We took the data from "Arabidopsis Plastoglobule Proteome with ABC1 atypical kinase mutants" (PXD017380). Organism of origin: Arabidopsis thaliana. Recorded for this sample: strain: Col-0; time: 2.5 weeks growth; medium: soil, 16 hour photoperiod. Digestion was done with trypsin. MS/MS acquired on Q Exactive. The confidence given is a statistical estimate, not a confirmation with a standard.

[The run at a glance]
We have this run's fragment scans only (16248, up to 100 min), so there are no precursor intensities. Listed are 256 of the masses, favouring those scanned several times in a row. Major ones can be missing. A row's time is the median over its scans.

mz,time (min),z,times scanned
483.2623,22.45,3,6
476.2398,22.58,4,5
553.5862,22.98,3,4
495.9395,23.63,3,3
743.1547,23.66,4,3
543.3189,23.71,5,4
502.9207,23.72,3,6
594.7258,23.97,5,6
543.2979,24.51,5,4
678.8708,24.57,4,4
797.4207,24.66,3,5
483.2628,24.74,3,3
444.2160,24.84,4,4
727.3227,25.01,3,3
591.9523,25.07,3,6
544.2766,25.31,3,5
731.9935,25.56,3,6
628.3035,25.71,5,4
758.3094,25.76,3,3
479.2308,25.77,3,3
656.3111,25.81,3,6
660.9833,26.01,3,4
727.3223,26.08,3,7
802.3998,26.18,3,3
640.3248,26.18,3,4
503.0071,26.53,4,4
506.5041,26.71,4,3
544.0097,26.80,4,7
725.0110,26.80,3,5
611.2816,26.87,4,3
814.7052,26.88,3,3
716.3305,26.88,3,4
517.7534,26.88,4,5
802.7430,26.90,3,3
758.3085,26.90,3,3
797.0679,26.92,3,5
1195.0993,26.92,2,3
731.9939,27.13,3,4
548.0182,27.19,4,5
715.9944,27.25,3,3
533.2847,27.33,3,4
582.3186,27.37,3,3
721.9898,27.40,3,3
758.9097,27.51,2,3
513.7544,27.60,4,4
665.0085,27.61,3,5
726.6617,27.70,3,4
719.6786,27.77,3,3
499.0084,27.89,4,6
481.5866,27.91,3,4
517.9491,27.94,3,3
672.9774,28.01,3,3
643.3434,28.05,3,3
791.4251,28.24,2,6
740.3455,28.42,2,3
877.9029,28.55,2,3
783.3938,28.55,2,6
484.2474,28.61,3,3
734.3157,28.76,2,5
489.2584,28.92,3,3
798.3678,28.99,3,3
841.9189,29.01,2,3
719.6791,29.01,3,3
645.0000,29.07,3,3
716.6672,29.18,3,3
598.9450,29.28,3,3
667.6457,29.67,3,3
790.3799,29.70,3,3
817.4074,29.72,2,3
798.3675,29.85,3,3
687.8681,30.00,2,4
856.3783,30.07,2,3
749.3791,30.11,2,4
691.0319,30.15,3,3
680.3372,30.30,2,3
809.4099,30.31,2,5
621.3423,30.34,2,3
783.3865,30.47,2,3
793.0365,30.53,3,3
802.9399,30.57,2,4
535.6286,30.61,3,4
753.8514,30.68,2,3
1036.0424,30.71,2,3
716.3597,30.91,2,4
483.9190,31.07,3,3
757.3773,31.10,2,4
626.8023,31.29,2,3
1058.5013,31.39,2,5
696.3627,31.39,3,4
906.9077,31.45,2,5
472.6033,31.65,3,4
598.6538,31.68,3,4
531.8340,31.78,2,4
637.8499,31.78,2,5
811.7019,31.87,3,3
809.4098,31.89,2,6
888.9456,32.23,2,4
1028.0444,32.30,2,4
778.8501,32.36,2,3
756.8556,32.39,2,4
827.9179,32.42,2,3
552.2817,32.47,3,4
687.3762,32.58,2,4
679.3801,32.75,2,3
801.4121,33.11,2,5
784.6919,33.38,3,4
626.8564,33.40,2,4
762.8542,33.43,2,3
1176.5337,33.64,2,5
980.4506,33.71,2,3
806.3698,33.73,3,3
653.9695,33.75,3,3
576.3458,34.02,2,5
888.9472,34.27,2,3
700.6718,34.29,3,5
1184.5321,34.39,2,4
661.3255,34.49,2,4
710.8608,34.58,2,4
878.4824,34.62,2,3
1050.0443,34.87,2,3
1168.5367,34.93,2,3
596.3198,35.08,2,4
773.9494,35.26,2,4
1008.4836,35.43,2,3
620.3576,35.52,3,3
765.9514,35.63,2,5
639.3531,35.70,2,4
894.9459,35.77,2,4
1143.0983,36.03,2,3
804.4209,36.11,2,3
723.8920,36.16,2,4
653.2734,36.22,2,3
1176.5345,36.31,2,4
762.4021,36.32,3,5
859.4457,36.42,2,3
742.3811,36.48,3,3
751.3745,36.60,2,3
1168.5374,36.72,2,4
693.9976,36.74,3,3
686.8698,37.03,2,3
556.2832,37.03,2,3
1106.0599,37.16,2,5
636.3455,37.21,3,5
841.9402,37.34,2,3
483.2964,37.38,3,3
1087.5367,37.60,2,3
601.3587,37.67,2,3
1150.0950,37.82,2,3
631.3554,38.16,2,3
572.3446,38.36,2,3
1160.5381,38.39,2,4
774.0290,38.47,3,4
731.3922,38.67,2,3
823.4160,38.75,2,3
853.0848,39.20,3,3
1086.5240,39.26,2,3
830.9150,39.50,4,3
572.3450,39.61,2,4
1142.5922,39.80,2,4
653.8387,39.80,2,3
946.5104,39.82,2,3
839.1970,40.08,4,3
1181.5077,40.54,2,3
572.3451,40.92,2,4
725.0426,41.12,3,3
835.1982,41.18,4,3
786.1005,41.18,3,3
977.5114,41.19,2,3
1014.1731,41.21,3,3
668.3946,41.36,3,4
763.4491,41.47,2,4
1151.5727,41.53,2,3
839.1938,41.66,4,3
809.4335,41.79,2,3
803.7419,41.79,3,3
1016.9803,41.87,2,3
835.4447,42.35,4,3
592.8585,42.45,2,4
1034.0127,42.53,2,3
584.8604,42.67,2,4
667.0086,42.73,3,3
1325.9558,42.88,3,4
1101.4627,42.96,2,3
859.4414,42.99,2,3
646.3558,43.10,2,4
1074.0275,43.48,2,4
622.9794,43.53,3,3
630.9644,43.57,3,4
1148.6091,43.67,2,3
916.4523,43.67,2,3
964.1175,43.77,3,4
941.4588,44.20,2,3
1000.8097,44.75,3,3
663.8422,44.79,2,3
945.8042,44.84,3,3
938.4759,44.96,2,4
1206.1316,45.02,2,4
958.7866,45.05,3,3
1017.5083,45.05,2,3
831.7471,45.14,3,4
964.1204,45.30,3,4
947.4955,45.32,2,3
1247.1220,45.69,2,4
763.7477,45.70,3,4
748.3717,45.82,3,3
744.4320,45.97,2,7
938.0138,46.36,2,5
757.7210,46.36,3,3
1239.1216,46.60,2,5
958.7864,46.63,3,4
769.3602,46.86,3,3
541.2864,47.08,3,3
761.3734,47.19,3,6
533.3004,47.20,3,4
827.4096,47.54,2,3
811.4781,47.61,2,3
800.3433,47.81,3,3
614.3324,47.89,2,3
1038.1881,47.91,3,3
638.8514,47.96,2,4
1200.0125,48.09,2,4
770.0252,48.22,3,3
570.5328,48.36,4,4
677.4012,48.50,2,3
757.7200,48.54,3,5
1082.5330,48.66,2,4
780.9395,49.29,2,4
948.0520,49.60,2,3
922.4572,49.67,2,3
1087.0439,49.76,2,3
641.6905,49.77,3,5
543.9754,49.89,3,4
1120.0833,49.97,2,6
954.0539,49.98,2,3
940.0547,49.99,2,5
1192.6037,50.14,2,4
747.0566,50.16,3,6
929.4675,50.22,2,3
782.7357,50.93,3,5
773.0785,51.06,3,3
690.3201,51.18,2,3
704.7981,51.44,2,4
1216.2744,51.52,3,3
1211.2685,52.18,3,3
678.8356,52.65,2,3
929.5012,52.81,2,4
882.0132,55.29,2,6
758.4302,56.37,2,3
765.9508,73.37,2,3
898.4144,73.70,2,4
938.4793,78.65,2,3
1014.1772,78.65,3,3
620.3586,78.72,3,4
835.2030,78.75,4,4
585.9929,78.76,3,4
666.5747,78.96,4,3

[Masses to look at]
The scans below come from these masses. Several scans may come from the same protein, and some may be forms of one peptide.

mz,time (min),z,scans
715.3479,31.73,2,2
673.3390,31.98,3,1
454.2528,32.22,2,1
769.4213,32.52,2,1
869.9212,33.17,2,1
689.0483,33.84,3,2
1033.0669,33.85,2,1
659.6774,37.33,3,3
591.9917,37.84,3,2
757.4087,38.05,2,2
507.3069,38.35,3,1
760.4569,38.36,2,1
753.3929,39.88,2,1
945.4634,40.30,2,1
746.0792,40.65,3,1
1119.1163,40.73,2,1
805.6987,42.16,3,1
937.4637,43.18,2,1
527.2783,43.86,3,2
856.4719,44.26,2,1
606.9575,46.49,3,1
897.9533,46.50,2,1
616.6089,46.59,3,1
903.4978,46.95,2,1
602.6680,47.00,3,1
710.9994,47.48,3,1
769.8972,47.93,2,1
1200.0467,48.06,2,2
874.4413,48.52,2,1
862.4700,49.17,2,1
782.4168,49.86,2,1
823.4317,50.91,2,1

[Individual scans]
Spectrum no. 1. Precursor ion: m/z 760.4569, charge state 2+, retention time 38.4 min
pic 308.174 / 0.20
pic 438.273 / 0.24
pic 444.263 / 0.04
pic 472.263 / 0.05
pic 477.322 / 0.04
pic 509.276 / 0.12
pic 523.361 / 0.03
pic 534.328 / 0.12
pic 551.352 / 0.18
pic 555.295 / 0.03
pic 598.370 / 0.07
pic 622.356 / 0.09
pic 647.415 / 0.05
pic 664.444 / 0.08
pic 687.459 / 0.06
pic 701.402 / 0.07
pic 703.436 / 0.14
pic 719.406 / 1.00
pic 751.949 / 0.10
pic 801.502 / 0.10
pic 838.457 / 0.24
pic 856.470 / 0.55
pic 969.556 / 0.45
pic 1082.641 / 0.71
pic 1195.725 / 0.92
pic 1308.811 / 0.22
Likeliest peptide: NPILLLHPLGGFTK
Chance of being right: 0.99
Protein: ATP sulfurylase 1, chloroplastic (APS1, Q9LIK9) (or a close relative)
Fragment annotation: 509.276 y5; 622.356 y6; 719.406 y7; 856.470 y8; 969.556 y9; 1082.641 y10; 1195.725 y11; 598.370 y11²⁺; 1308.811 y12; 703.436 y13²⁺; 438.273 b4; 551.352 b5; 664.444 b6; 801.502 b7; 701.402 y7-H2O; 838.457 y8-H2O; 534.328 b5-NH3; 647.415 b6-NH3; 523.361 a5; 751.949 precursor-NH3²⁺; 477.322 int(LLLH); 687.459 int(PILLLH)

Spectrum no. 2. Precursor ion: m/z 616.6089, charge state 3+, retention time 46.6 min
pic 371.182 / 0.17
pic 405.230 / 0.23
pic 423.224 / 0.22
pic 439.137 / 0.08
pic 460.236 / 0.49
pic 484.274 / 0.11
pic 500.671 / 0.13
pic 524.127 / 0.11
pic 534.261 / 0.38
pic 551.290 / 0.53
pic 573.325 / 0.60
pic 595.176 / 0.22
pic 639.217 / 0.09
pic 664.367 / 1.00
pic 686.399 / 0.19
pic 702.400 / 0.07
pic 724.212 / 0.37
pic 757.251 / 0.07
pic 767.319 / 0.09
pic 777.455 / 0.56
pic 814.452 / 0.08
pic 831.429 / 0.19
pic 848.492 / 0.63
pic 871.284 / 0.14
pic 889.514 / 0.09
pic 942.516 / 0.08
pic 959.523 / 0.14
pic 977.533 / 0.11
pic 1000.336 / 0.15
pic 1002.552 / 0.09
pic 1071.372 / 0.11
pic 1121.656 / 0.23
Likeliest peptide: NLNEAEFEALLQEFK, carrying an iron(III) ion in place of three protons (+52.911 Da) at an undetermined site
Chance of being right: 0.90
Protein: Magnesium-protoporphyrin IX monomethyl ester [oxidative] cyclase, chloroplastic (CRD1, Q9M591)
Fragment annotation: 423.224 y3; 551.290 y4; 664.367 y5; 777.455 y6; 848.492 y7; 977.533 y8; 524.127 b4; 595.176 b5; 724.212 b6; 871.284 b7; 1000.336 b8; 1071.372 b9; 534.261 y4-NH3; 959.523 y8-H2O

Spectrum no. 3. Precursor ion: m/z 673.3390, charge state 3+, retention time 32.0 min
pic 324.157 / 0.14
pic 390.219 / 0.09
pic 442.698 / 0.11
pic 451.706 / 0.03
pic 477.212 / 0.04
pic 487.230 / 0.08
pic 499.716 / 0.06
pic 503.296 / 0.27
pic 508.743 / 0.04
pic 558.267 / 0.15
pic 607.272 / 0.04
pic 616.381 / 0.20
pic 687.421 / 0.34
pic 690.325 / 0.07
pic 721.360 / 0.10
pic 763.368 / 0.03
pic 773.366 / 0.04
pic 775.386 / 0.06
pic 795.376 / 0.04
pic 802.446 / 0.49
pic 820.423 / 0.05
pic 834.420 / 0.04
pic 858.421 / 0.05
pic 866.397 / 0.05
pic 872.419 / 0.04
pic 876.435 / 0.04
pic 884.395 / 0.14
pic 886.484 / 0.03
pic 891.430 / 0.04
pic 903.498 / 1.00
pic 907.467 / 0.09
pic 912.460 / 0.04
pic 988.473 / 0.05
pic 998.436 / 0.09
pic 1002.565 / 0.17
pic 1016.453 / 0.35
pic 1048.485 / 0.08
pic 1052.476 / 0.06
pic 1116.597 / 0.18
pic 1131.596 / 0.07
Likeliest peptide: SHVYADQTNVTDAIIQSR
Chance of being right: 0.99
Protein: hypothetical protein (AT9943_LOCUS5496, A0A7G2E7B3)
Fragment annotation: 390.219 y3; 503.296 y4; 616.381 y5; 687.421 y6; 802.446 y7; 903.498 y8; 1002.565 y9; 1116.597 y10; 487.230 b4; 558.267 b5; 451.706 b8²⁺; 1016.453 b9; 886.484 y8-NH3; 884.395 b8-H2O; 442.698 b8-H2O²⁺; 998.436 b9-H2O; 499.716 b9-H2O²⁺

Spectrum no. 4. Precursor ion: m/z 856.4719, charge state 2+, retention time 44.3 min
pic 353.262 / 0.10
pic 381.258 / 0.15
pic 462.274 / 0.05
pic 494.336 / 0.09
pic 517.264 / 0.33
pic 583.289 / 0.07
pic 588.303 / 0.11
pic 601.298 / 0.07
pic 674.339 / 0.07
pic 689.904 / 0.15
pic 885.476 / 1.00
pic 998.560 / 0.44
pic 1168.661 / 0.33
Likeliest peptide: EGFPLGIIPSLAPASDK
Chance of being right: 0.90
Protein: Expressed protein (At2g44640, O80503)
Fragment annotation: 517.264 y5; 588.303 y6; 885.476 y9; 998.560 y10; 1168.661 y12; 689.904 y14²⁺; 601.298 b6; 583.289 b6-H2O; 494.336 int(PLGII)

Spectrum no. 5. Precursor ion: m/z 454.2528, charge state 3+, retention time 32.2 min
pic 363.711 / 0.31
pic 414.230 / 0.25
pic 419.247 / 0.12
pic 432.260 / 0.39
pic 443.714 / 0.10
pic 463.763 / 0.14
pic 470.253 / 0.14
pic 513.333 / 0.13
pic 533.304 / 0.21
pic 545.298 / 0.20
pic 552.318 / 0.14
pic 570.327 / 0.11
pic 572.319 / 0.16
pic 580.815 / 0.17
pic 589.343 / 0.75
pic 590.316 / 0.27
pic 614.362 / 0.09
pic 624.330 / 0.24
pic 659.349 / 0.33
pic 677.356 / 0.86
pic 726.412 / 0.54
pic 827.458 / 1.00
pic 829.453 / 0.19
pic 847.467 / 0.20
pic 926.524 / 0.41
Likeliest peptide: ISAYVTHGIFPR
Chance of being right: 0.99
Protein: Ribose-phosphate pyrophosphokinase 3, chloroplastic (PRS3, Q93Z66)
Fragment annotation: 419.247 y3; 589.343 y5; 726.412 y6; 363.711 y6²⁺; 827.458 y7; 414.230 y7²⁺; 926.524 y8; 463.763 y8²⁺; 580.815 y10²⁺; 624.330 y11²⁺; 545.298 b10²⁺; 572.319 y5-NH3

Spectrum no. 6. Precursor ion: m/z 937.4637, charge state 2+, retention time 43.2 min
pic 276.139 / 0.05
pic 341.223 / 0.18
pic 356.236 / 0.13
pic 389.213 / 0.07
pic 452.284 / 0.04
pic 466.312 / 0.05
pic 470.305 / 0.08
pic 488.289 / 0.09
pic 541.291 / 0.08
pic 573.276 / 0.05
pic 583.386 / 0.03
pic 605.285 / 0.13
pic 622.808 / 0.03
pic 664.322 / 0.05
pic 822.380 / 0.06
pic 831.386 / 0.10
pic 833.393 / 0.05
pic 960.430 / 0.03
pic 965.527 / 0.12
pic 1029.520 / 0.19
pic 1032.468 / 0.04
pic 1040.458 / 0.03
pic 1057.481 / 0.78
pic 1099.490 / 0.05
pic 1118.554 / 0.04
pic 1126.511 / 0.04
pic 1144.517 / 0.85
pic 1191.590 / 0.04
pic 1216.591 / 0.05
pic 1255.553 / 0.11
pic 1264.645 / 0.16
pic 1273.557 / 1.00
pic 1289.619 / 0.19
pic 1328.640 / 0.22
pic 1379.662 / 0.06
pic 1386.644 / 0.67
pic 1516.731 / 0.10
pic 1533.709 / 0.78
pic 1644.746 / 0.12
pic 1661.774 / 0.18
Likeliest peptide: VIQFLESPEYNMFTR
Chance of being right: 0.99
Protein: ATPase GET3B (GET3B, A1L4Y1)
Fragment annotation: 831.386 y6; 960.430 y7; 1057.481 y8; 1144.517 y9; 1273.557 y10; 1386.644 y11; 1533.709 y12; 1661.774 y13; 341.223 b3; 488.289 b4; 1040.458 y8-NH3; 1126.511 y9-H2O; 1255.553 y10-H2O; 1644.746 y13-NH3; 822.380 y13-H2O²⁺

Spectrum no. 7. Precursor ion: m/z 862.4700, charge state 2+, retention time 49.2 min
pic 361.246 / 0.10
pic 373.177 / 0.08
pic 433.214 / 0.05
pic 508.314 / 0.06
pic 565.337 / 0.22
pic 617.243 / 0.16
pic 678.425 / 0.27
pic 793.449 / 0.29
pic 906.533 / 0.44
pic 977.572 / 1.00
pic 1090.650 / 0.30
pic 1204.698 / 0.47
Likeliest peptide: GLSDFNLALDLGFLTK
Chance of being right: 0.99
Protein: Magnesium-protoporphyrin IX monomethyl ester [oxidative] cyclase, chloroplastic (CRD1, Q9M591)
Fragment annotation: 361.246 y3; 508.314 y4; 565.337 y5; 678.425 y6; 793.449 y7; 906.533 y8; 977.572 y9; 1090.650 y10; 1204.698 y11; 373.177 b4

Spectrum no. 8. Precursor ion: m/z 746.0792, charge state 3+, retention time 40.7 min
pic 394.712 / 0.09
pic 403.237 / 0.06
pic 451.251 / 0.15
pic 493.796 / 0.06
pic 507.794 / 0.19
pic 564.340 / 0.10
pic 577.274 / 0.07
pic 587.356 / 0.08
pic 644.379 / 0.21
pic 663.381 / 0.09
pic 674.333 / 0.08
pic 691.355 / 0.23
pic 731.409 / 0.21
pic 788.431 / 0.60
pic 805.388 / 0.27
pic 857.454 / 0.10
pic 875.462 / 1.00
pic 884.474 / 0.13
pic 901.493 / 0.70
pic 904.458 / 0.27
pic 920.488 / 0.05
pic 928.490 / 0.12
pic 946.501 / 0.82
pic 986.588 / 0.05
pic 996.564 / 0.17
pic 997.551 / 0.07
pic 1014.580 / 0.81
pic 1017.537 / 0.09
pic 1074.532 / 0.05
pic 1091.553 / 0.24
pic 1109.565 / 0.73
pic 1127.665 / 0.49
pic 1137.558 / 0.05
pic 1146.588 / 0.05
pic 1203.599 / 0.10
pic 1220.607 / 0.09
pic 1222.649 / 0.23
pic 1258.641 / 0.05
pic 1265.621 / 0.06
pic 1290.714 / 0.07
Likeliest peptide: QTHPNLPLILYASGSGGLLER
Chance of being right: 0.99
Protein: Uroporphyrinogen decarboxylase 2, chloroplastic (HEME2, O22886)
Fragment annotation: 587.356 y5; 644.379 y6; 731.409 y7; 788.431 y8; 875.462 y9; 946.501 y10; 1109.565 y11; 1222.649 y12; 691.355 b6; 394.712 b7²⁺; 901.493 b8; 451.251 b8²⁺; 1014.580 b9; 507.794 b9²⁺; 1127.665 b10; 564.340 b10²⁺; 857.454 y9-H2O; 928.490 y10-H2O; 1091.553 y11-H2O; 674.333 b6-NH3; 884.474 b8-NH3; 996.564 b9-H2O; 997.551 b9-NH3; 986.588 a9

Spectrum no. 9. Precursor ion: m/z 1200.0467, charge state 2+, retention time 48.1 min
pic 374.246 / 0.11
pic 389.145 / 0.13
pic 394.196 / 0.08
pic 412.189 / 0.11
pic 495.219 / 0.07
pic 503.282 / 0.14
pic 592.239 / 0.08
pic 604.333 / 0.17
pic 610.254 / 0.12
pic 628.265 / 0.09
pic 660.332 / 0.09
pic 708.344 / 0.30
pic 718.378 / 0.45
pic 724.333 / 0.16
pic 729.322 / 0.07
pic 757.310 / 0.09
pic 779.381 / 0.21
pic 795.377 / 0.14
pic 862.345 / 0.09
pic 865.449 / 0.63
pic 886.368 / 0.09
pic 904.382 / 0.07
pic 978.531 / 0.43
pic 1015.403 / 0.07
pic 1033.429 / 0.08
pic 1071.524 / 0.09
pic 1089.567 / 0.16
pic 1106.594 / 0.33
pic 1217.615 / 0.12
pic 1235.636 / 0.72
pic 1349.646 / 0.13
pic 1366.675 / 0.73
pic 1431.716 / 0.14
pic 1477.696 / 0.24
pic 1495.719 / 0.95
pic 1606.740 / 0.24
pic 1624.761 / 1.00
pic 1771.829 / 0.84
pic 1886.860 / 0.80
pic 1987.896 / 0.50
Likeliest peptide: FYTTDFEEMEQLFNTEINK
Chance of being right: 0.99
Protein: Magnesium-protoporphyrin IX monomethyl ester [oxidative] cyclase, chloroplastic (CRD1, Q9M591)
Fragment annotation: 374.246 y3; 503.282 y4; 604.333 y5; 718.378 y6; 865.449 y7; 978.531 y8; 1106.594 y9; 1235.636 y10; 1366.675 y11; 1495.719 y12; 1624.761 y13; 1771.829 y14; 1886.860 y15; 1987.896 y16; 412.189 b3; 628.265 b5; 904.382 b7; 1033.429 b8; 1089.567 y9-NH3; 1217.615 y10-H2O; 1349.646 y11-NH3; 1477.696 y12-H2O; 1606.740 y13-H2O; 610.254 b5-H2O; 886.368 b7-H2O; 1015.403 b8-H2O

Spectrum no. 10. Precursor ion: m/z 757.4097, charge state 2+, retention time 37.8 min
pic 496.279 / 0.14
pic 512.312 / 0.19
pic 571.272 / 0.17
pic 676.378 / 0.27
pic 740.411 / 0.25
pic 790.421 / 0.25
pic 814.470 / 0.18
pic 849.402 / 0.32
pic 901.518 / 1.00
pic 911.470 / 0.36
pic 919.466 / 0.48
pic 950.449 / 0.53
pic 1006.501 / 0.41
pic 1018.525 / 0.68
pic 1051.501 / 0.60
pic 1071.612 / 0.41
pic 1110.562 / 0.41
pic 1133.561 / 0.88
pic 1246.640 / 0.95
Likeliest peptide: PAVLDVENPEFKR
Chance of being right: 0.99
Protein: Magnesium-protoporphyrin IX monomethyl ester [oxidative] cyclase, chloroplastic (CRD1, Q9M591)
Fragment annotation: 676.378 y5; 790.421 y6; 919.466 y7; 1018.525 y8; 1133.561 y9; 1246.640 y10; 496.279 b5

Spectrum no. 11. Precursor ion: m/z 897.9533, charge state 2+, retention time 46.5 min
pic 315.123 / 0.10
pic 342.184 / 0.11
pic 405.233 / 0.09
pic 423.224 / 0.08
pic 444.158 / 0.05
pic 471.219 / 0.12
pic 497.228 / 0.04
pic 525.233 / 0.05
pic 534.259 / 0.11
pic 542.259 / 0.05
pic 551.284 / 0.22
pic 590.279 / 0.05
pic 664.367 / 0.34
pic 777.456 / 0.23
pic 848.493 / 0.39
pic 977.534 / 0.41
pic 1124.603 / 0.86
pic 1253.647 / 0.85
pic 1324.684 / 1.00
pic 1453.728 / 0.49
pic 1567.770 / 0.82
Relative to scan 2, the neutral mass is about 52.91 Da lighter. The peaks in common include that scan's y3, y4, y5, y6, y7 and y8. Moved by the same mass: that scan's b4 to 471.219, b5 to 542.259.
Likeliest peptide: NLNEAEFEALLQEFK
Chance of being right: 0.99
Protein: Magnesium-protoporphyrin IX monomethyl ester [oxidative] cyclase, chloroplastic (CRD1, Q9M591)
Fragment annotation: 423.224 y3; 551.284 y4; 664.367 y5; 777.456 y6; 848.493 y7; 977.534 y8; 1124.603 y9; 1253.647 y10; 1324.684 y11; 1453.728 y12; 1567.770 y13; 471.219 b4; 542.259 b5; 534.259 y4-NH3; 525.233 b5-NH3

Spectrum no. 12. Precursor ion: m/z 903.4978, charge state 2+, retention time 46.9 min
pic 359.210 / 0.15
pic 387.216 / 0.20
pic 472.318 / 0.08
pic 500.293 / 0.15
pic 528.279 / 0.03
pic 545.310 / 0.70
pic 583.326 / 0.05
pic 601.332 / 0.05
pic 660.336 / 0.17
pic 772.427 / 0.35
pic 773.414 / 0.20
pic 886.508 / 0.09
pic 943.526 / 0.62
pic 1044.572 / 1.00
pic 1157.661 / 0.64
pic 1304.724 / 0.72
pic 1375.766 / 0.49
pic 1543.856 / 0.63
Likeliest peptide: YVPAAFLTGLLDPVSSR
Chance of being right: 0.99
Protein: hypothetical protein (AT9943_LOCUS5496, A0A7G2E7B3)
Fragment annotation: 545.310 y5; 660.336 y6; 773.414 y7; 886.508 y8; 943.526 y9; 1044.572 y10; 1157.661 y11; 1304.724 y12; 1375.766 y13; 1543.856 y15; 772.427 y15²⁺; 528.279 y5-NH3; 500.293 int(PAAFL)

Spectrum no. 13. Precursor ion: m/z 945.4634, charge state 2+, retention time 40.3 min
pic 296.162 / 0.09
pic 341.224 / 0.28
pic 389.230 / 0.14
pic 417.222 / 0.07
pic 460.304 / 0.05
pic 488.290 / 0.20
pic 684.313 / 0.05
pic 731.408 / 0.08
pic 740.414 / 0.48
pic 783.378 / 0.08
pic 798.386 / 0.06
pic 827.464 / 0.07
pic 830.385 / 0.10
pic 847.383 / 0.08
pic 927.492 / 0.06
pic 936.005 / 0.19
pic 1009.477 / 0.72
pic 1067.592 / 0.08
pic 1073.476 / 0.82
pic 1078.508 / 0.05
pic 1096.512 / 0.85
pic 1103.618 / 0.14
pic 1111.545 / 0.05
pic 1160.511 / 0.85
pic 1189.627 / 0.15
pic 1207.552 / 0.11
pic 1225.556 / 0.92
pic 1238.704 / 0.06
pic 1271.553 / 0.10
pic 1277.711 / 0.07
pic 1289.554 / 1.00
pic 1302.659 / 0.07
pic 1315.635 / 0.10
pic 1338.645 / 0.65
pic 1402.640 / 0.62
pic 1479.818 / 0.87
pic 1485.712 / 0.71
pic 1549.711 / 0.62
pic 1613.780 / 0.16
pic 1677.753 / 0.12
Relative to scan 6, this peptide measures about 16.00 Da heavier. Shared peaks include scan 6's b3 and b4. Moved by the same mass: scan 6's y6 to 847.383, y8 to 1073.476, y9 to 1160.511, y10 to 1289.554, y11 to 1402.640.
Likeliest peptide: VIQFLESPEYNM(+15.99)FTR
Chance of being right: 0.99
Protein: ATPase GET3B (GET3B, A1L4Y1)
Fragment annotation: 684.313 y5; 847.383 y6; 1073.476 y8; 1160.511 y9; 1289.554 y10; 1402.640 y11; 1549.711 y12; 1677.753 y13; 341.224 b3; 488.290 b4; 783.378 y6-CH4SO; 1009.477 y8-CH4SO; 1096.512 y9-CH4SO; 1225.556 y10-CH4SO; 1271.553 y10-H2O; 1338.645 y11-CH4SO; 1485.712 y12-CH4SO; 830.385 y13-H2O²⁺

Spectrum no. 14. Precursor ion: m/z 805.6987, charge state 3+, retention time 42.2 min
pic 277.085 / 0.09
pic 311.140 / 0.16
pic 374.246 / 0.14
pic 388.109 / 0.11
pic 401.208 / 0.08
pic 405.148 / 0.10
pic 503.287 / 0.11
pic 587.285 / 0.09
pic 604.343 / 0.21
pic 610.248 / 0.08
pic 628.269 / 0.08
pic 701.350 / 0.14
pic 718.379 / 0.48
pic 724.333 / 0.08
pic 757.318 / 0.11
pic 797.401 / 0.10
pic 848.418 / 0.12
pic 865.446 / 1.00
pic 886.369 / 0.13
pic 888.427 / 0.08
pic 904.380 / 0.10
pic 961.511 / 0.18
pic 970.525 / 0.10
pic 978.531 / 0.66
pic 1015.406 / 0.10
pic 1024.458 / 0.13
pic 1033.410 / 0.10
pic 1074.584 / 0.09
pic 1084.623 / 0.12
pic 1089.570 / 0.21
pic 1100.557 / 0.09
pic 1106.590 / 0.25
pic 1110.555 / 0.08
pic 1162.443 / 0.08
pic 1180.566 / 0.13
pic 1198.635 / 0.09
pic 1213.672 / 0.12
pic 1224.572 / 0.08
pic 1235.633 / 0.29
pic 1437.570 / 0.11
Relative to scan 9, the neutral mass is about 16.00 Da heavier. Recurring here: that scan's b8, y3, y4, y6, y7, y8, y9 and y10.
Likeliest peptide: FYTTDFEEM(+15.99)EQLFNTEINK
Chance of being right: 0.99
Protein: Magnesium-protoporphyrin IX monomethyl ester [oxidative] cyclase, chloroplastic (CRD1, Q9M591)
Fragment annotation: 374.246 y3; 503.287 y4; 718.379 y6; 865.446 y7; 978.531 y8; 1106.590 y9; 1235.633 y10; 311.140 b2; 628.269 b5; 904.380 b7; 1033.410 b8; 1437.570 b11; 701.350 y6-NH3; 848.418 y7-NH3; 961.511 y8-NH3; 1089.570 y9-NH3; 610.248 b5-H2O; 757.318 b6-H2O; 886.369 b7-H2O; 1015.406 b8-H2O; 1162.443 b9-H2O; 277.085 int(EM(+15.99)); 405.148 int(M(+15.99)EQ)

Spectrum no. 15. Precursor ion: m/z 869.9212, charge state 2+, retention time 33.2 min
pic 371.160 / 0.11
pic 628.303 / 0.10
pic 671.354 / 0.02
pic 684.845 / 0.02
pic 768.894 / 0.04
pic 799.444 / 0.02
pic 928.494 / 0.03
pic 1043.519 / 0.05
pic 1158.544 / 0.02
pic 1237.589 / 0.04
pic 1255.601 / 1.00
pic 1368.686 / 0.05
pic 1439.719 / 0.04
Likeliest peptide: DSPAIPDDEKYSFVR
Chance of being right: 0.99
Protein: transaldolase (At1g12230, F4IC59)
Fragment annotation: 671.354 y5; 799.444 y6; 928.494 y7; 1043.519 y8; 1158.544 y9; 1255.601 y10; 628.303 y10²⁺; 1368.686 y11; 684.845 y11²⁺; 1439.719 y12; 768.894 y13²⁺; 371.160 b4; 1237.589 y10-H2O

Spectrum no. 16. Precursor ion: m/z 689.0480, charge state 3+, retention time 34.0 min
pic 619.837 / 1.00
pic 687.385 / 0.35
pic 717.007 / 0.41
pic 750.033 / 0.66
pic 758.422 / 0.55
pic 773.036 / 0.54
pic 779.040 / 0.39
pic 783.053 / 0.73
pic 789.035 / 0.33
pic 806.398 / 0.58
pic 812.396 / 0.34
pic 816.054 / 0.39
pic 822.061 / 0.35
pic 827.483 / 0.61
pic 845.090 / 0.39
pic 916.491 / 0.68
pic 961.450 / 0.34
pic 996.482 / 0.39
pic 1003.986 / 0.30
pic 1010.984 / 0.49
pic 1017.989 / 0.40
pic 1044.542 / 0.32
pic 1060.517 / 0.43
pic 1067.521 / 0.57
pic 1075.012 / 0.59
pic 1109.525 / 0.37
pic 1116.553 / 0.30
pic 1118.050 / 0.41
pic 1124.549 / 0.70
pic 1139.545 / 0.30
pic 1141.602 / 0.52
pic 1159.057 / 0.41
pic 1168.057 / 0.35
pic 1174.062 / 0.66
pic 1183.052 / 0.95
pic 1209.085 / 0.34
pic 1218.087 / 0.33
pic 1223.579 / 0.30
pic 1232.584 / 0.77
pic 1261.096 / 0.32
Likeliest peptide: GKGPIIFNPPQSAADVAQVR
Chance of being right: 0.90
Protein: Uroporphyrinogen decarboxylase 2, chloroplastic (HEME2, O22886)
Fragment annotation: 687.385 y6; 758.422 y7; 916.491 y9; 1044.542 y10; 1141.602 y11; 619.837 y12²⁺; 827.483 b8

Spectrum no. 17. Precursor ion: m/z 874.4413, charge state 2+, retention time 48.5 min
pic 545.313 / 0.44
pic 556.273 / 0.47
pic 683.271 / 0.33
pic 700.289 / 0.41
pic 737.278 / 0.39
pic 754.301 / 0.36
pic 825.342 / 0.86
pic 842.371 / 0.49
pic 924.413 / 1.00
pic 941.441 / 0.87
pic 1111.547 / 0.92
Likeliest peptide: NEVNNEAAVLGFVGAPF
Chance of being right: 0.85
Protein: Uroporphyrinogen decarboxylase 2, chloroplastic (HEME2, O22886)
Fragment annotation: 700.289 b6; 842.371 b8; 941.441 b9; 1111.547 b11; 683.271 b6-NH3; 754.301 b7-NH3; 825.342 b8-NH3; 924.413 b9-NH3

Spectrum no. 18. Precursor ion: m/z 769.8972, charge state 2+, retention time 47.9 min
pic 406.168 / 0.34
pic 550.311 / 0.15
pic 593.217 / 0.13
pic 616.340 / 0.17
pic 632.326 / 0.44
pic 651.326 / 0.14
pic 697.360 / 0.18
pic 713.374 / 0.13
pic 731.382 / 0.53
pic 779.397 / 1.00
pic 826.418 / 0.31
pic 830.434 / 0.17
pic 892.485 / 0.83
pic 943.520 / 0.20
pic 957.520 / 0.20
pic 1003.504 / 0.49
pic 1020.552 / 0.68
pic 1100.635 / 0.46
Likeliest peptide: EEFLQLFADLEGK
Chance of being right: 0.90
Protein: hypothetical protein (AT9943_LOCUS5496, A0A7G2E7B3)
Fragment annotation: 632.326 y6; 779.397 y7; 892.485 y8; 1020.552 y9; 406.168 b3; 1003.504 y9-NH3

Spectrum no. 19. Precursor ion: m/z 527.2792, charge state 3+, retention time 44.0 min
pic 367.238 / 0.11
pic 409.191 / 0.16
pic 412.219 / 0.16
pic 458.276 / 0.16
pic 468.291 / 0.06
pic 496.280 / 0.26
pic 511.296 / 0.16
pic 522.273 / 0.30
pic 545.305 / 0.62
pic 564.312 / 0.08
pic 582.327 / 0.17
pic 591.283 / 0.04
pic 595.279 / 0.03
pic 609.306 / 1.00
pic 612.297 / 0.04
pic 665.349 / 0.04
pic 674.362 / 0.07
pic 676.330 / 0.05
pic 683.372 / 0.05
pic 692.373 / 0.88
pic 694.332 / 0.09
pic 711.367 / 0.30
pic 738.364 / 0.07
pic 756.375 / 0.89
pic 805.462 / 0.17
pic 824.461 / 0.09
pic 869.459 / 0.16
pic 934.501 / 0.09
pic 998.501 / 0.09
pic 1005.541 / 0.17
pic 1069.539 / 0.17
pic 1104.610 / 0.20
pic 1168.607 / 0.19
Likeliest peptide: TNPVVAEIFSLM(+15.99)SR
Chance of being right: 0.99
Protein: Magnesium-protoporphyrin IX monomethyl ester [oxidative] cyclase, chloroplastic (CRD1, Q9M591)
Fragment annotation: 409.191 y3; 522.273 y4; 609.306 y5; 756.375 y6; 869.459 y7; 998.501 y8; 1069.539 y9; 1168.607 y10; 412.219 b4; 582.327 b6; 711.367 b7; 824.461 b8; 458.276 y4-CH4SO; 545.305 y5-CH4SO; 692.373 y6-CH4SO; 738.364 y6-H2O; 805.462 y7-CH4SO; 934.501 y8-CH4SO; 1005.541 y9-CH4SO; 1104.610 y10-CH4SO; 674.362 y12-NH3²⁺; 564.312 b6-H2O; 683.372 a7; 367.238 int(PVVA); 496.280 int(PVVAE)

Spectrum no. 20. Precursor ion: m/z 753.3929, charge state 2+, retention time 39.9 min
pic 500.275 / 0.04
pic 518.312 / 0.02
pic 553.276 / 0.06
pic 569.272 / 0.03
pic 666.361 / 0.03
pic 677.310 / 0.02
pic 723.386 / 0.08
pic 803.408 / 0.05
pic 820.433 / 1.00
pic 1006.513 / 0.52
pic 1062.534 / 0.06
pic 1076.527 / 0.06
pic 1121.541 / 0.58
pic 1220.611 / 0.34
Likeliest peptide: ATIVDWPGLGYSAR
Chance of being right: 0.99
Protein: hypothetical protein (AT9943_LOCUS5496, A0A7G2E7B3)
Fragment annotation: 553.276 y5; 666.361 y6; 723.386 y7; 820.433 y8; 1006.513 y9; 1121.541 y10; 1220.611 y11; 500.275 b5; 803.408 y8-NH3

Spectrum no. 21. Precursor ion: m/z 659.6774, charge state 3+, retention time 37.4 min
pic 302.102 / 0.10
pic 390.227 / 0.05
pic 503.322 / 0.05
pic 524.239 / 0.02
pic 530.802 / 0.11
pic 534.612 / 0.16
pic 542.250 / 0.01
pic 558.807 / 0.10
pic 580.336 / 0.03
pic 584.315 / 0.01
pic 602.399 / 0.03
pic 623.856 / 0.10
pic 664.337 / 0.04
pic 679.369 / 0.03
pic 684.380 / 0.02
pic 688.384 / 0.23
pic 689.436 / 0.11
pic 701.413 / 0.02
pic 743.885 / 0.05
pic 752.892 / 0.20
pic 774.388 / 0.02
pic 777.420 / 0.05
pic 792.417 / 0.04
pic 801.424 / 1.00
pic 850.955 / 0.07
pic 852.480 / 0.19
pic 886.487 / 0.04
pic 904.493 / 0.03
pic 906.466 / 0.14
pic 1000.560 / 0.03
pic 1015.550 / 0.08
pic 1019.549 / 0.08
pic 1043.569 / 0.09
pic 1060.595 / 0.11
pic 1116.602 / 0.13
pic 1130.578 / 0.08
Likeliest peptide: EFVPEESVPYVGEALRR
Chance of being right: 0.90
Protein: Uroporphyrinogen decarboxylase 2, chloroplastic (HEME2, O22886)
Fragment annotation: 701.413 y6; 1060.595 y9; 530.802 y9²⁺; 580.336 y10²⁺; 623.856 y11²⁺; 688.384 y12²⁺; 752.892 y13²⁺; 801.424 y14²⁺; 850.955 y15²⁺; 684.380 y6-NH3; 1043.569 y9-NH3; 679.369 y12-H2O²⁺; 743.885 y13-H2O²⁺; 792.417 y14-H2O²⁺; 542.250 int(PEESV)
Probably mixed in: TVPLEIMVTGEK/2 at m/z 658.86, with 664.337 y6; 777.420 y7; 906.466 y8; 1019.549 y9; 1116.602 y10

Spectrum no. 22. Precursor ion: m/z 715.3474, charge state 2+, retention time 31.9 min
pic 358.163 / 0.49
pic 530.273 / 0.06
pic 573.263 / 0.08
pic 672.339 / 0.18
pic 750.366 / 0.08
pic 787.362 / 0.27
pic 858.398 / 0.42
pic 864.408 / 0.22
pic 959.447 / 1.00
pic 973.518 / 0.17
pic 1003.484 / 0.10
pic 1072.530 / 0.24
Likeliest peptide: LDEITADVDADPR
Chance of being right: 0.99
Protein: Aspartate carbamoyltransferase, chloroplastic (PYRB, P49077)
Fragment annotation: 573.263 y5; 672.339 y6; 787.362 y7; 858.398 y8; 959.447 y9; 1072.530 y10; 358.163 b3

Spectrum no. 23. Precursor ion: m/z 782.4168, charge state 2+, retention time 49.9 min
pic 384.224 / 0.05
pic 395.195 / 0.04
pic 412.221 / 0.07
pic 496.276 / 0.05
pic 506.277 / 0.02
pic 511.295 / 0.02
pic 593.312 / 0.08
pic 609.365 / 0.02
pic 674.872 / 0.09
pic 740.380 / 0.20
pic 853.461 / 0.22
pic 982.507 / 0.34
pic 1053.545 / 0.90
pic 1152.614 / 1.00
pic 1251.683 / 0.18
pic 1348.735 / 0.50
Against scan 19, this peptide measures about 16.00 Da lighter. Shared peaks include that scan's b4. Moved by the same mass: scan 19's y4 to 506.277, y5 to 593.312, y6 to 740.380, y7 to 853.461, y8 to 982.507.
Likeliest peptide: TNPVVAEIFSLMSR
Chance of being right: 0.99
Protein: Magnesium-protoporphyrin IX monomethyl ester [oxidative] cyclase, chloroplastic (CRD1, Q9M591)
Fragment annotation: 506.277 y4; 593.312 y5; 740.380 y6; 853.461 y7; 982.507 y8; 1053.545 y9; 1152.614 y10; 1251.683 y11; 1348.735 y12; 674.872 y12²⁺; 412.221 b4; 511.295 b5; 395.195 b4-NH3; 384.224 a4; 496.276 int(PVVAE); 609.365 int(PVVAEI)

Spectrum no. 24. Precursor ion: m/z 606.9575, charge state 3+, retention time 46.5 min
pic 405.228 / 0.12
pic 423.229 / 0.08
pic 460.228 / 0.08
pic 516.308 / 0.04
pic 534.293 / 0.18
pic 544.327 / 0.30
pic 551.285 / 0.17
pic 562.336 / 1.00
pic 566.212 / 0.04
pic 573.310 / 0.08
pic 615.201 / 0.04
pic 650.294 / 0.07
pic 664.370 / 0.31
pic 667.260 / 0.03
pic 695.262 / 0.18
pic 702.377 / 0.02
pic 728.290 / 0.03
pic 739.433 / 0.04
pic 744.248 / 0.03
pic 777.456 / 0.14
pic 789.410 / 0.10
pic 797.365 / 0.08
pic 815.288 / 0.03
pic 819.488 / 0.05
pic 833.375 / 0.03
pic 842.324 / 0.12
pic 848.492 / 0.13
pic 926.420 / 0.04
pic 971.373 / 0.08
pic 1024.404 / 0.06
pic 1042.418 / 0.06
Compared with scan 11, the neutral mass is about 23.96 Da heavier. Shared peaks include that scan's y3, y4, y5, y6 and y7. Moved by the same mass: scan 11's b5 to 566.212.
Likeliest peptide: NLNEAEFEALLQEFK, carrying an aluminium ion in place of three protons (+23.958 Da) at an undetermined site
Chance of being right: 0.90
Protein: Magnesium-protoporphyrin IX monomethyl ester [oxidative] cyclase, chloroplastic (CRD1, Q9M591)
Fragment annotation: 423.229 y3; 551.285 y4; 664.370 y5; 777.456 y6; 848.492 y7; 566.212 b5; 695.262 b6; 842.324 b7; 971.373 b8; 1042.418 b9; 1024.404 b9-H2O

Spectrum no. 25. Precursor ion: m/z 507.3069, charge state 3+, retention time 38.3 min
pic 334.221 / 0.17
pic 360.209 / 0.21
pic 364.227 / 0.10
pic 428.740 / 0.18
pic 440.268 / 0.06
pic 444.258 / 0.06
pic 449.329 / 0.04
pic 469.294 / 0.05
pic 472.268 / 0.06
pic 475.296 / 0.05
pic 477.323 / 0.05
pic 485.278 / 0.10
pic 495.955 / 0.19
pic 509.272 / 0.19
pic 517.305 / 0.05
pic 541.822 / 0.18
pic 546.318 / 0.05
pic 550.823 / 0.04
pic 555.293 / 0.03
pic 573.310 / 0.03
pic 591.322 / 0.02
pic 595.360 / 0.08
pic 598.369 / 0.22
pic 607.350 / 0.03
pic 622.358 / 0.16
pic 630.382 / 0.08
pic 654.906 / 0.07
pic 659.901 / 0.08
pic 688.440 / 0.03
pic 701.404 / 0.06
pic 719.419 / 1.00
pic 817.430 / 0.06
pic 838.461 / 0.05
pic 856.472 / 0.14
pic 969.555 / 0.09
Same neutral mass as scan 1, at another charge and at about the same time. Shared peaks include that scan's y5, y6, y7, y8, y9 and y11²⁺.
Likeliest peptide: NPILLLHPLGGFTK
Chance of being right: 0.99
Protein: ATP sulfurylase 1, chloroplastic (APS1, Q9LIK9) (or a close relative)
Fragment annotation: 509.272 y5; 622.358 y6; 719.419 y7; 360.209 y7²⁺; 856.472 y8; 428.740 y8²⁺; 969.555 y9; 485.278 y9²⁺; 541.822 y10²⁺; 598.369 y11²⁺; 654.906 y12²⁺; 469.294 y13³⁺; 701.404 y7-H2O; 838.461 y8-H2O; 477.323 int(LLLH); 573.310 int(PLGGFT)

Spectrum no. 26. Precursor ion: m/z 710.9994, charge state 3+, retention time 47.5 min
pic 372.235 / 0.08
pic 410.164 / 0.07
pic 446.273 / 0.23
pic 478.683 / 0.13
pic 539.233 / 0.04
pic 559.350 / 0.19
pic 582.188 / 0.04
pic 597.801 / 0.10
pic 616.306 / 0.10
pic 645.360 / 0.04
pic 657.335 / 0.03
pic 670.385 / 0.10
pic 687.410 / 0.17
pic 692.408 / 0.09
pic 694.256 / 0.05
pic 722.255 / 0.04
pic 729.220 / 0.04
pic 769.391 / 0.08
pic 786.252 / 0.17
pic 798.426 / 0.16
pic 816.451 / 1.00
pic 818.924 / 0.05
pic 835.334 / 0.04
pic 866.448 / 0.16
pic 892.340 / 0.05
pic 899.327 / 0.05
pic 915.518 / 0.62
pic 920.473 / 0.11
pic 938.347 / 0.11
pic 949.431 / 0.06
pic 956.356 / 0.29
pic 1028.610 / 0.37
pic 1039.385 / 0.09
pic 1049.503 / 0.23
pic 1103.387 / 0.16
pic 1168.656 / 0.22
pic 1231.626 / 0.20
Likeliest peptide: DFMDGM(+31.99)GLGM(+15.99)LVEQLGELK
Chance of being right: 0.45
Alternatives: DFM(+31.99)DGMGLGM(+15.99)LVEQLGELK [0.40]
Too few site-determining ions to place the modification firmly.
Protein: ATPase GET3B (GET3B, A1L4Y1)
Fragment annotation (first sequence): 446.273 y4; 559.350 y5; 687.410 y6; 816.451 y7; 915.518 y8; 1028.610 y9; 729.220 b6; 786.252 b7; 899.327 b8; 956.356 b9; 1103.387 b10; 670.385 y6-NH3; 798.426 y7-H2O; 938.347 b9-H2O

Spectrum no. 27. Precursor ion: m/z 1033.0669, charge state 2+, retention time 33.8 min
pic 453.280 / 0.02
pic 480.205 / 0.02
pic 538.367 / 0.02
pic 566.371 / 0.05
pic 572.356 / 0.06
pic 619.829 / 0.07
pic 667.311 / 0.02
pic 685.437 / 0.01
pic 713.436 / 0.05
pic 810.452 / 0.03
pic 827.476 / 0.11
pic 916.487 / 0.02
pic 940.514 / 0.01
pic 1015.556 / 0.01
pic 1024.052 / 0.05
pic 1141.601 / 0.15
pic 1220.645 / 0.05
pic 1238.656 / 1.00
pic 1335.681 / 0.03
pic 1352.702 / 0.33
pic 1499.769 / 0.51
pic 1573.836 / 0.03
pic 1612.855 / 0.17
Same neutral mass as scan 16, at another charge and at about the same time. The peaks in common include that scan's b8, y9, y11 and y12²⁺.
Likeliest peptide: GKGPIIFNPPQSAADVAQVR
Chance of being right: 0.90
Protein: Uroporphyrinogen decarboxylase 2, chloroplastic (HEME2, O22886)
Fragment annotation: 572.356 y5; 916.487 y9; 1141.601 y11; 1238.656 y12; 619.829 y12²⁺; 1352.702 y13; 1499.769 y14; 1612.855 y15; 940.514 y18²⁺; 453.280 b5; 566.371 b6; 713.436 b7; 827.476 b8; 1220.645 y12-H2O; 1335.681 y13-NH3; 810.452 b8-NH3; 1024.052 precursor-H2O²⁺

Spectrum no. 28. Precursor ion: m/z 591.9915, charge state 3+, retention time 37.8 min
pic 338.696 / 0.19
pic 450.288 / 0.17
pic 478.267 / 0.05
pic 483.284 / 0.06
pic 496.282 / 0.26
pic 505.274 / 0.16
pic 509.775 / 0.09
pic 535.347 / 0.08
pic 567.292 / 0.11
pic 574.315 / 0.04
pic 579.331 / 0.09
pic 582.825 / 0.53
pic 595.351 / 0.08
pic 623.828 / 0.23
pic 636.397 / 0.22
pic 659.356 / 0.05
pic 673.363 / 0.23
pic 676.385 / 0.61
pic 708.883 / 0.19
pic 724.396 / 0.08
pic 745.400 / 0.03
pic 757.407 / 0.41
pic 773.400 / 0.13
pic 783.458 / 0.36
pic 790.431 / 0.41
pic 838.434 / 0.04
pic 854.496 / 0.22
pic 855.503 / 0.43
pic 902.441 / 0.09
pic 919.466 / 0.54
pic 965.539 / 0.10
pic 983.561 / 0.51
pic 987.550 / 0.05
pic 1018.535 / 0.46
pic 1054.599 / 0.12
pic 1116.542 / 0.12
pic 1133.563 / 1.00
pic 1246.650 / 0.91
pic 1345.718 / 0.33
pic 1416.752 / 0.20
Relative to scan 10, the neutral mass is about 260.15 Da heavier. Shared peaks include that scan's y5, y6, y7, y8, y9 and y10.
Likeliest peptide: IFPAVLDVENPEFKR
Chance of being right: 0.99
Protein: Magnesium-protoporphyrin IX monomethyl ester [oxidative] cyclase, chloroplastic (CRD1, Q9M591)
Fragment annotation: 450.288 y3; 579.331 y4; 676.385 y5; 338.696 y5²⁺; 790.431 y6; 919.466 y7; 1018.535 y8; 509.775 y8²⁺; 1133.563 y9; 567.292 y9²⁺; 1246.650 y10; 623.828 y10²⁺; 1345.718 y11; 673.363 y11²⁺; 1416.752 y12; 708.883 y12²⁺; 757.407 y13²⁺; 505.274 y13³⁺; 855.503 b8; 659.356 y5-NH3; 773.400 y6-NH3; 902.441 y7-NH3; 1116.542 y9-NH3; 496.282 int(PAVLD); 595.351 int(PAVLDV)

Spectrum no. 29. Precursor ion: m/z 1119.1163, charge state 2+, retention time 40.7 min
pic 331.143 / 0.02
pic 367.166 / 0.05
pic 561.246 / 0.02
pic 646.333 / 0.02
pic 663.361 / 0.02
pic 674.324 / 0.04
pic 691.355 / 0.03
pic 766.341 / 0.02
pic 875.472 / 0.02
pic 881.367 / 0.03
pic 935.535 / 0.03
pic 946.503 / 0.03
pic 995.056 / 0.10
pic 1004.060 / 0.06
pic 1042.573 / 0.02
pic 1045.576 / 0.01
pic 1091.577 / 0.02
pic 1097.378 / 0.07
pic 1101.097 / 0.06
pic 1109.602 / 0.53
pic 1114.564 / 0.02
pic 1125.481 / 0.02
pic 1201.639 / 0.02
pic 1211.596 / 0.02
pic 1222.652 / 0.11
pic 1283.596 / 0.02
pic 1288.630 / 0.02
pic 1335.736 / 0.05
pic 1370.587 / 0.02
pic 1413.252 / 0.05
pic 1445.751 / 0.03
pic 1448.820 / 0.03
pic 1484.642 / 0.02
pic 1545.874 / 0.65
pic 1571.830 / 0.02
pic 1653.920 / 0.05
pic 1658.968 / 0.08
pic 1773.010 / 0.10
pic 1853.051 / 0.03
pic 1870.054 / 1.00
Likeliest peptide: QTHPNLPLILYASGSGGLLER via the M+1 peak
Chance of being right: 0.99
Protein: Uroporphyrinogen decarboxylase 2, chloroplastic (HEME2, O22886)
Fragment annotation: 875.472 y9; 946.503 y10; 1222.652 y12; 1335.736 y13; 1448.820 y14; 1545.874 y15; 1658.968 y16; 1773.010 y17; 1870.054 y18; 935.535 y18²⁺; 1004.060 y19²⁺; 691.355 b6; 995.056 y19-H2O²⁺; 1045.576 y20-H2O²⁺; 561.246 b5-NH3; 674.324 b6-NH3; 663.361 a6; 1109.602 precursor-H2O²⁺

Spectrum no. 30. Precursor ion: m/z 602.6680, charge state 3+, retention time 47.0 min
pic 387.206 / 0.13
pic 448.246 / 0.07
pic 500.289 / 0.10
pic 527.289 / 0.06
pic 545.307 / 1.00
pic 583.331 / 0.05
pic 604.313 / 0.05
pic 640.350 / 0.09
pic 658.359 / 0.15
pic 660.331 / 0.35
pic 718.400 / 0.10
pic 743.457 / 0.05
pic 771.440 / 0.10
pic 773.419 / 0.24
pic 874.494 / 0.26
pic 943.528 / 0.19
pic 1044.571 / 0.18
The same neutral mass as scan 12, at another charge and at about the same time. Recurring here: that scan's y5, y6, y7, y9 and y10.
Likeliest peptide: YVPAAFLTGLLDPVSSR
Chance of being right: 0.90
Protein: hypothetical protein (AT9943_LOCUS5496, A0A7G2E7B3)
Fragment annotation: 448.246 y4; 545.307 y5; 660.331 y6; 773.419 y7; 387.206 y7²⁺; 943.528 y9; 1044.571 y10; 527.289 y5-H2O; 500.289 int(PAAFL)

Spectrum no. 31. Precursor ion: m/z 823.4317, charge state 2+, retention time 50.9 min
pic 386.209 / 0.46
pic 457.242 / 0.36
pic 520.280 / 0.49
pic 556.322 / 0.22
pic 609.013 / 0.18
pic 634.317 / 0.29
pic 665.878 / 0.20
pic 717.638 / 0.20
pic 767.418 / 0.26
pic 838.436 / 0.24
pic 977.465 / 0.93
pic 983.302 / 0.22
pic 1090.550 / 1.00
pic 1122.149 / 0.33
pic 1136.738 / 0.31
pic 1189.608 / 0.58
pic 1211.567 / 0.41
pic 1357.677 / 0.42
Likeliest peptide: (+27.99)-IFPAVLDVENPEFK
Chance of being right: 0.90
Protein: Magnesium-protoporphyrin IX monomethyl ester [oxidative] cyclase, chloroplastic (CRD1, Q9M591)
Fragment annotation: 520.280 y4; 634.317 y5; 977.465 y8; 1090.550 y9; 1189.608 y10; 1357.677 y12; 386.209 b3; 457.242 b4; 556.322 b5

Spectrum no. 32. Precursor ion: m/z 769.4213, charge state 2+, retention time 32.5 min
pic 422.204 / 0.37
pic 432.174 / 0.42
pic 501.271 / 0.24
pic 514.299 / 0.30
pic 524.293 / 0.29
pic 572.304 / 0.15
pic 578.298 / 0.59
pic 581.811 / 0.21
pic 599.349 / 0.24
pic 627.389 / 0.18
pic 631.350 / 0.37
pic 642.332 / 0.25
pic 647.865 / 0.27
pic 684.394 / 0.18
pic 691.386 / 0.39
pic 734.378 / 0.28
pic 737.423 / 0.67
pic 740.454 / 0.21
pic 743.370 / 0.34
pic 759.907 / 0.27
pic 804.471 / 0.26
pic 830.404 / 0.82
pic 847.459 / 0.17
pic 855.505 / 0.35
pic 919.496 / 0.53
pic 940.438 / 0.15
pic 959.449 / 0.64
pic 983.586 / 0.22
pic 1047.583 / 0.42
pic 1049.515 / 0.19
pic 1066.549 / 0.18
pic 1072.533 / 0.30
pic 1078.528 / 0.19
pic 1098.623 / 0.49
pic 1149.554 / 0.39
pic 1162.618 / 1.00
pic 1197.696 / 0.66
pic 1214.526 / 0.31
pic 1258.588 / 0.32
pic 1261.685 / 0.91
Likeliest peptide: YIVDKDLLGVM(+15.99)QK
Chance of being right: 0.99
Protein: Aspartate carbamoyltransferase, chloroplastic (PYRB, P49077)
Fragment annotation: 422.204 y3; 578.298 y5; 691.386 y6; 804.471 y7; 919.496 y8; 1047.583 y9; 524.293 y9²⁺; 1162.618 y10; 581.811 y10²⁺; 1261.685 y11; 631.350 y11²⁺; 734.378 b6; 847.459 b7; 514.299 y5-CH4SO; 983.586 y9-CH4SO; 599.349 y11-CH4SO²⁺; 1098.623 b10-H2O; 737.423 precursor-CH4SO²⁺

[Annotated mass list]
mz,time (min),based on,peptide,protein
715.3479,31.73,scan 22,LDEITADVDADPR,PYRB
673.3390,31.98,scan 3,SHVYADQTNVTDAIIQSR,hypothetical protein (A0A7G2E7B3)
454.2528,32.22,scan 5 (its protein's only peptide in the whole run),ISAYVTHGIFPR,PRS3 (rests on one peptide)
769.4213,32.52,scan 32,YIVDKDLLGVM(+15.99)QK,PYRB
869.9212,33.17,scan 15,DSPAIPDDEKYSFVR,transaldolase (F4IC59)
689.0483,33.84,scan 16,GKGPIIFNPPQSAADVAQVR,HEME2
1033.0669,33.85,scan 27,GKGPIIFNPPQSAADVAQVR,HEME2
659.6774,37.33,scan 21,EFVPEESVPYVGEALRR,HEME2
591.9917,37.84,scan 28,IFPAVLDVENPEFKR,CRD1
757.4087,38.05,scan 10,PAVLDVENPEFKR,CRD1
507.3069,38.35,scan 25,NPILLLHPLGGFTK,APS1 (or a close relative)
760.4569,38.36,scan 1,NPILLLHPLGGFTK,APS1 (or a close relative)
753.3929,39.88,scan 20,ATIVDWPGLGYSAR,hypothetical protein (A0A7G2E7B3)
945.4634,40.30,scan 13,VIQFLESPEYNM(+15.99)FTR,GET3B
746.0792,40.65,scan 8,QTHPNLPLILYASGSGGLLER,HEME2
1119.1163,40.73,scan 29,QTHPNLPLILYASGSGGLLER via the M+1 peak,HEME2
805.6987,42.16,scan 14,FYTTDFEEM(+15.99)EQLFNTEINK,CRD1
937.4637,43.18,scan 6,VIQFLESPEYNMFTR,GET3B
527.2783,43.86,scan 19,TNPVVAEIFSLM(+15.99)SR,CRD1
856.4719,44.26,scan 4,EGFPLGIIPSLAPASDK,Expressed protein (O80503)
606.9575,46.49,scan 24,NLNEAEFEALLQEFK + an aluminium ion in place of three protons (+23.958 Da) (site open),CRD1
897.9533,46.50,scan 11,NLNEAEFEALLQEFK,CRD1
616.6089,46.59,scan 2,NLNEAEFEALLQEFK with an iron(III) ion in place of three protons (+52.911 Da); the site is not settled,CRD1
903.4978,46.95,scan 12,YVPAAFLTGLLDPVSSR,hypothetical protein (A0A7G2E7B3)
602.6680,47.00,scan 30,YVPAAFLTGLLDPVSSR,hypothetical protein (A0A7G2E7B3)
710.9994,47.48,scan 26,DFMDGM(+31.99)GLGM(+15.99)LVEQLGELK (site uncertain),GET3B
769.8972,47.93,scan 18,EEFLQLFADLEGK,hypothetical protein (A0A7G2E7B3)
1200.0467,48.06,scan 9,FYTTDFEEMEQLFNTEINK,CRD1
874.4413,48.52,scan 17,NEVNNEAAVLGFVGAPF,HEME2
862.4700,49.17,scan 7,GLSDFNLALDLGFLTK,CRD1
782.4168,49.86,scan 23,TNPVVAEIFSLMSR,CRD1
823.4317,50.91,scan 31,(+27.99)-IFPAVLDVENPEFK,CRD1

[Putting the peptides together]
- Scans 2, 7, 9, 10, 11, 14, 19, 23, 24, 28 and 31: 7 peptides of Magnesium-protoporphyrin IX monomethyl ester [oxidative] cyclase, chloroplastic (CRD1, Q9M591). These scans cover residues 70-103, 160-173, 185-200 and 330-344 of its 409 residues.
- Scans 3, 12, 18, 20 and 30: 4 peptides of hypothetical protein (AT9943_LOCUS5496, A0A7G2E7B3). These scans cover residues 793-806, 923-940 and 951-980 of its 1043 residues.
- Scans 6, 13 and 26: 2 peptides of ATPase GET3B (GET3B, A1L4Y1). These scans cover residues 180-198 and 219-233 of its 411 residues.
- Scans 8, 16, 17, 21, 27 and 29: 4 peptides of Uroporphyrinogen decarboxylase 2, chloroplastic (HEME2, O22886). These scans cover residues 141-177, 180-196 and 283-303 of its 394 residues.
- Scans 22 and 32: 2 peptides of Aspartate carbamoyltransferase, chloroplastic (PYRB, P49077). These scans cover residues 330-342 and 353-365 of its 390 residues.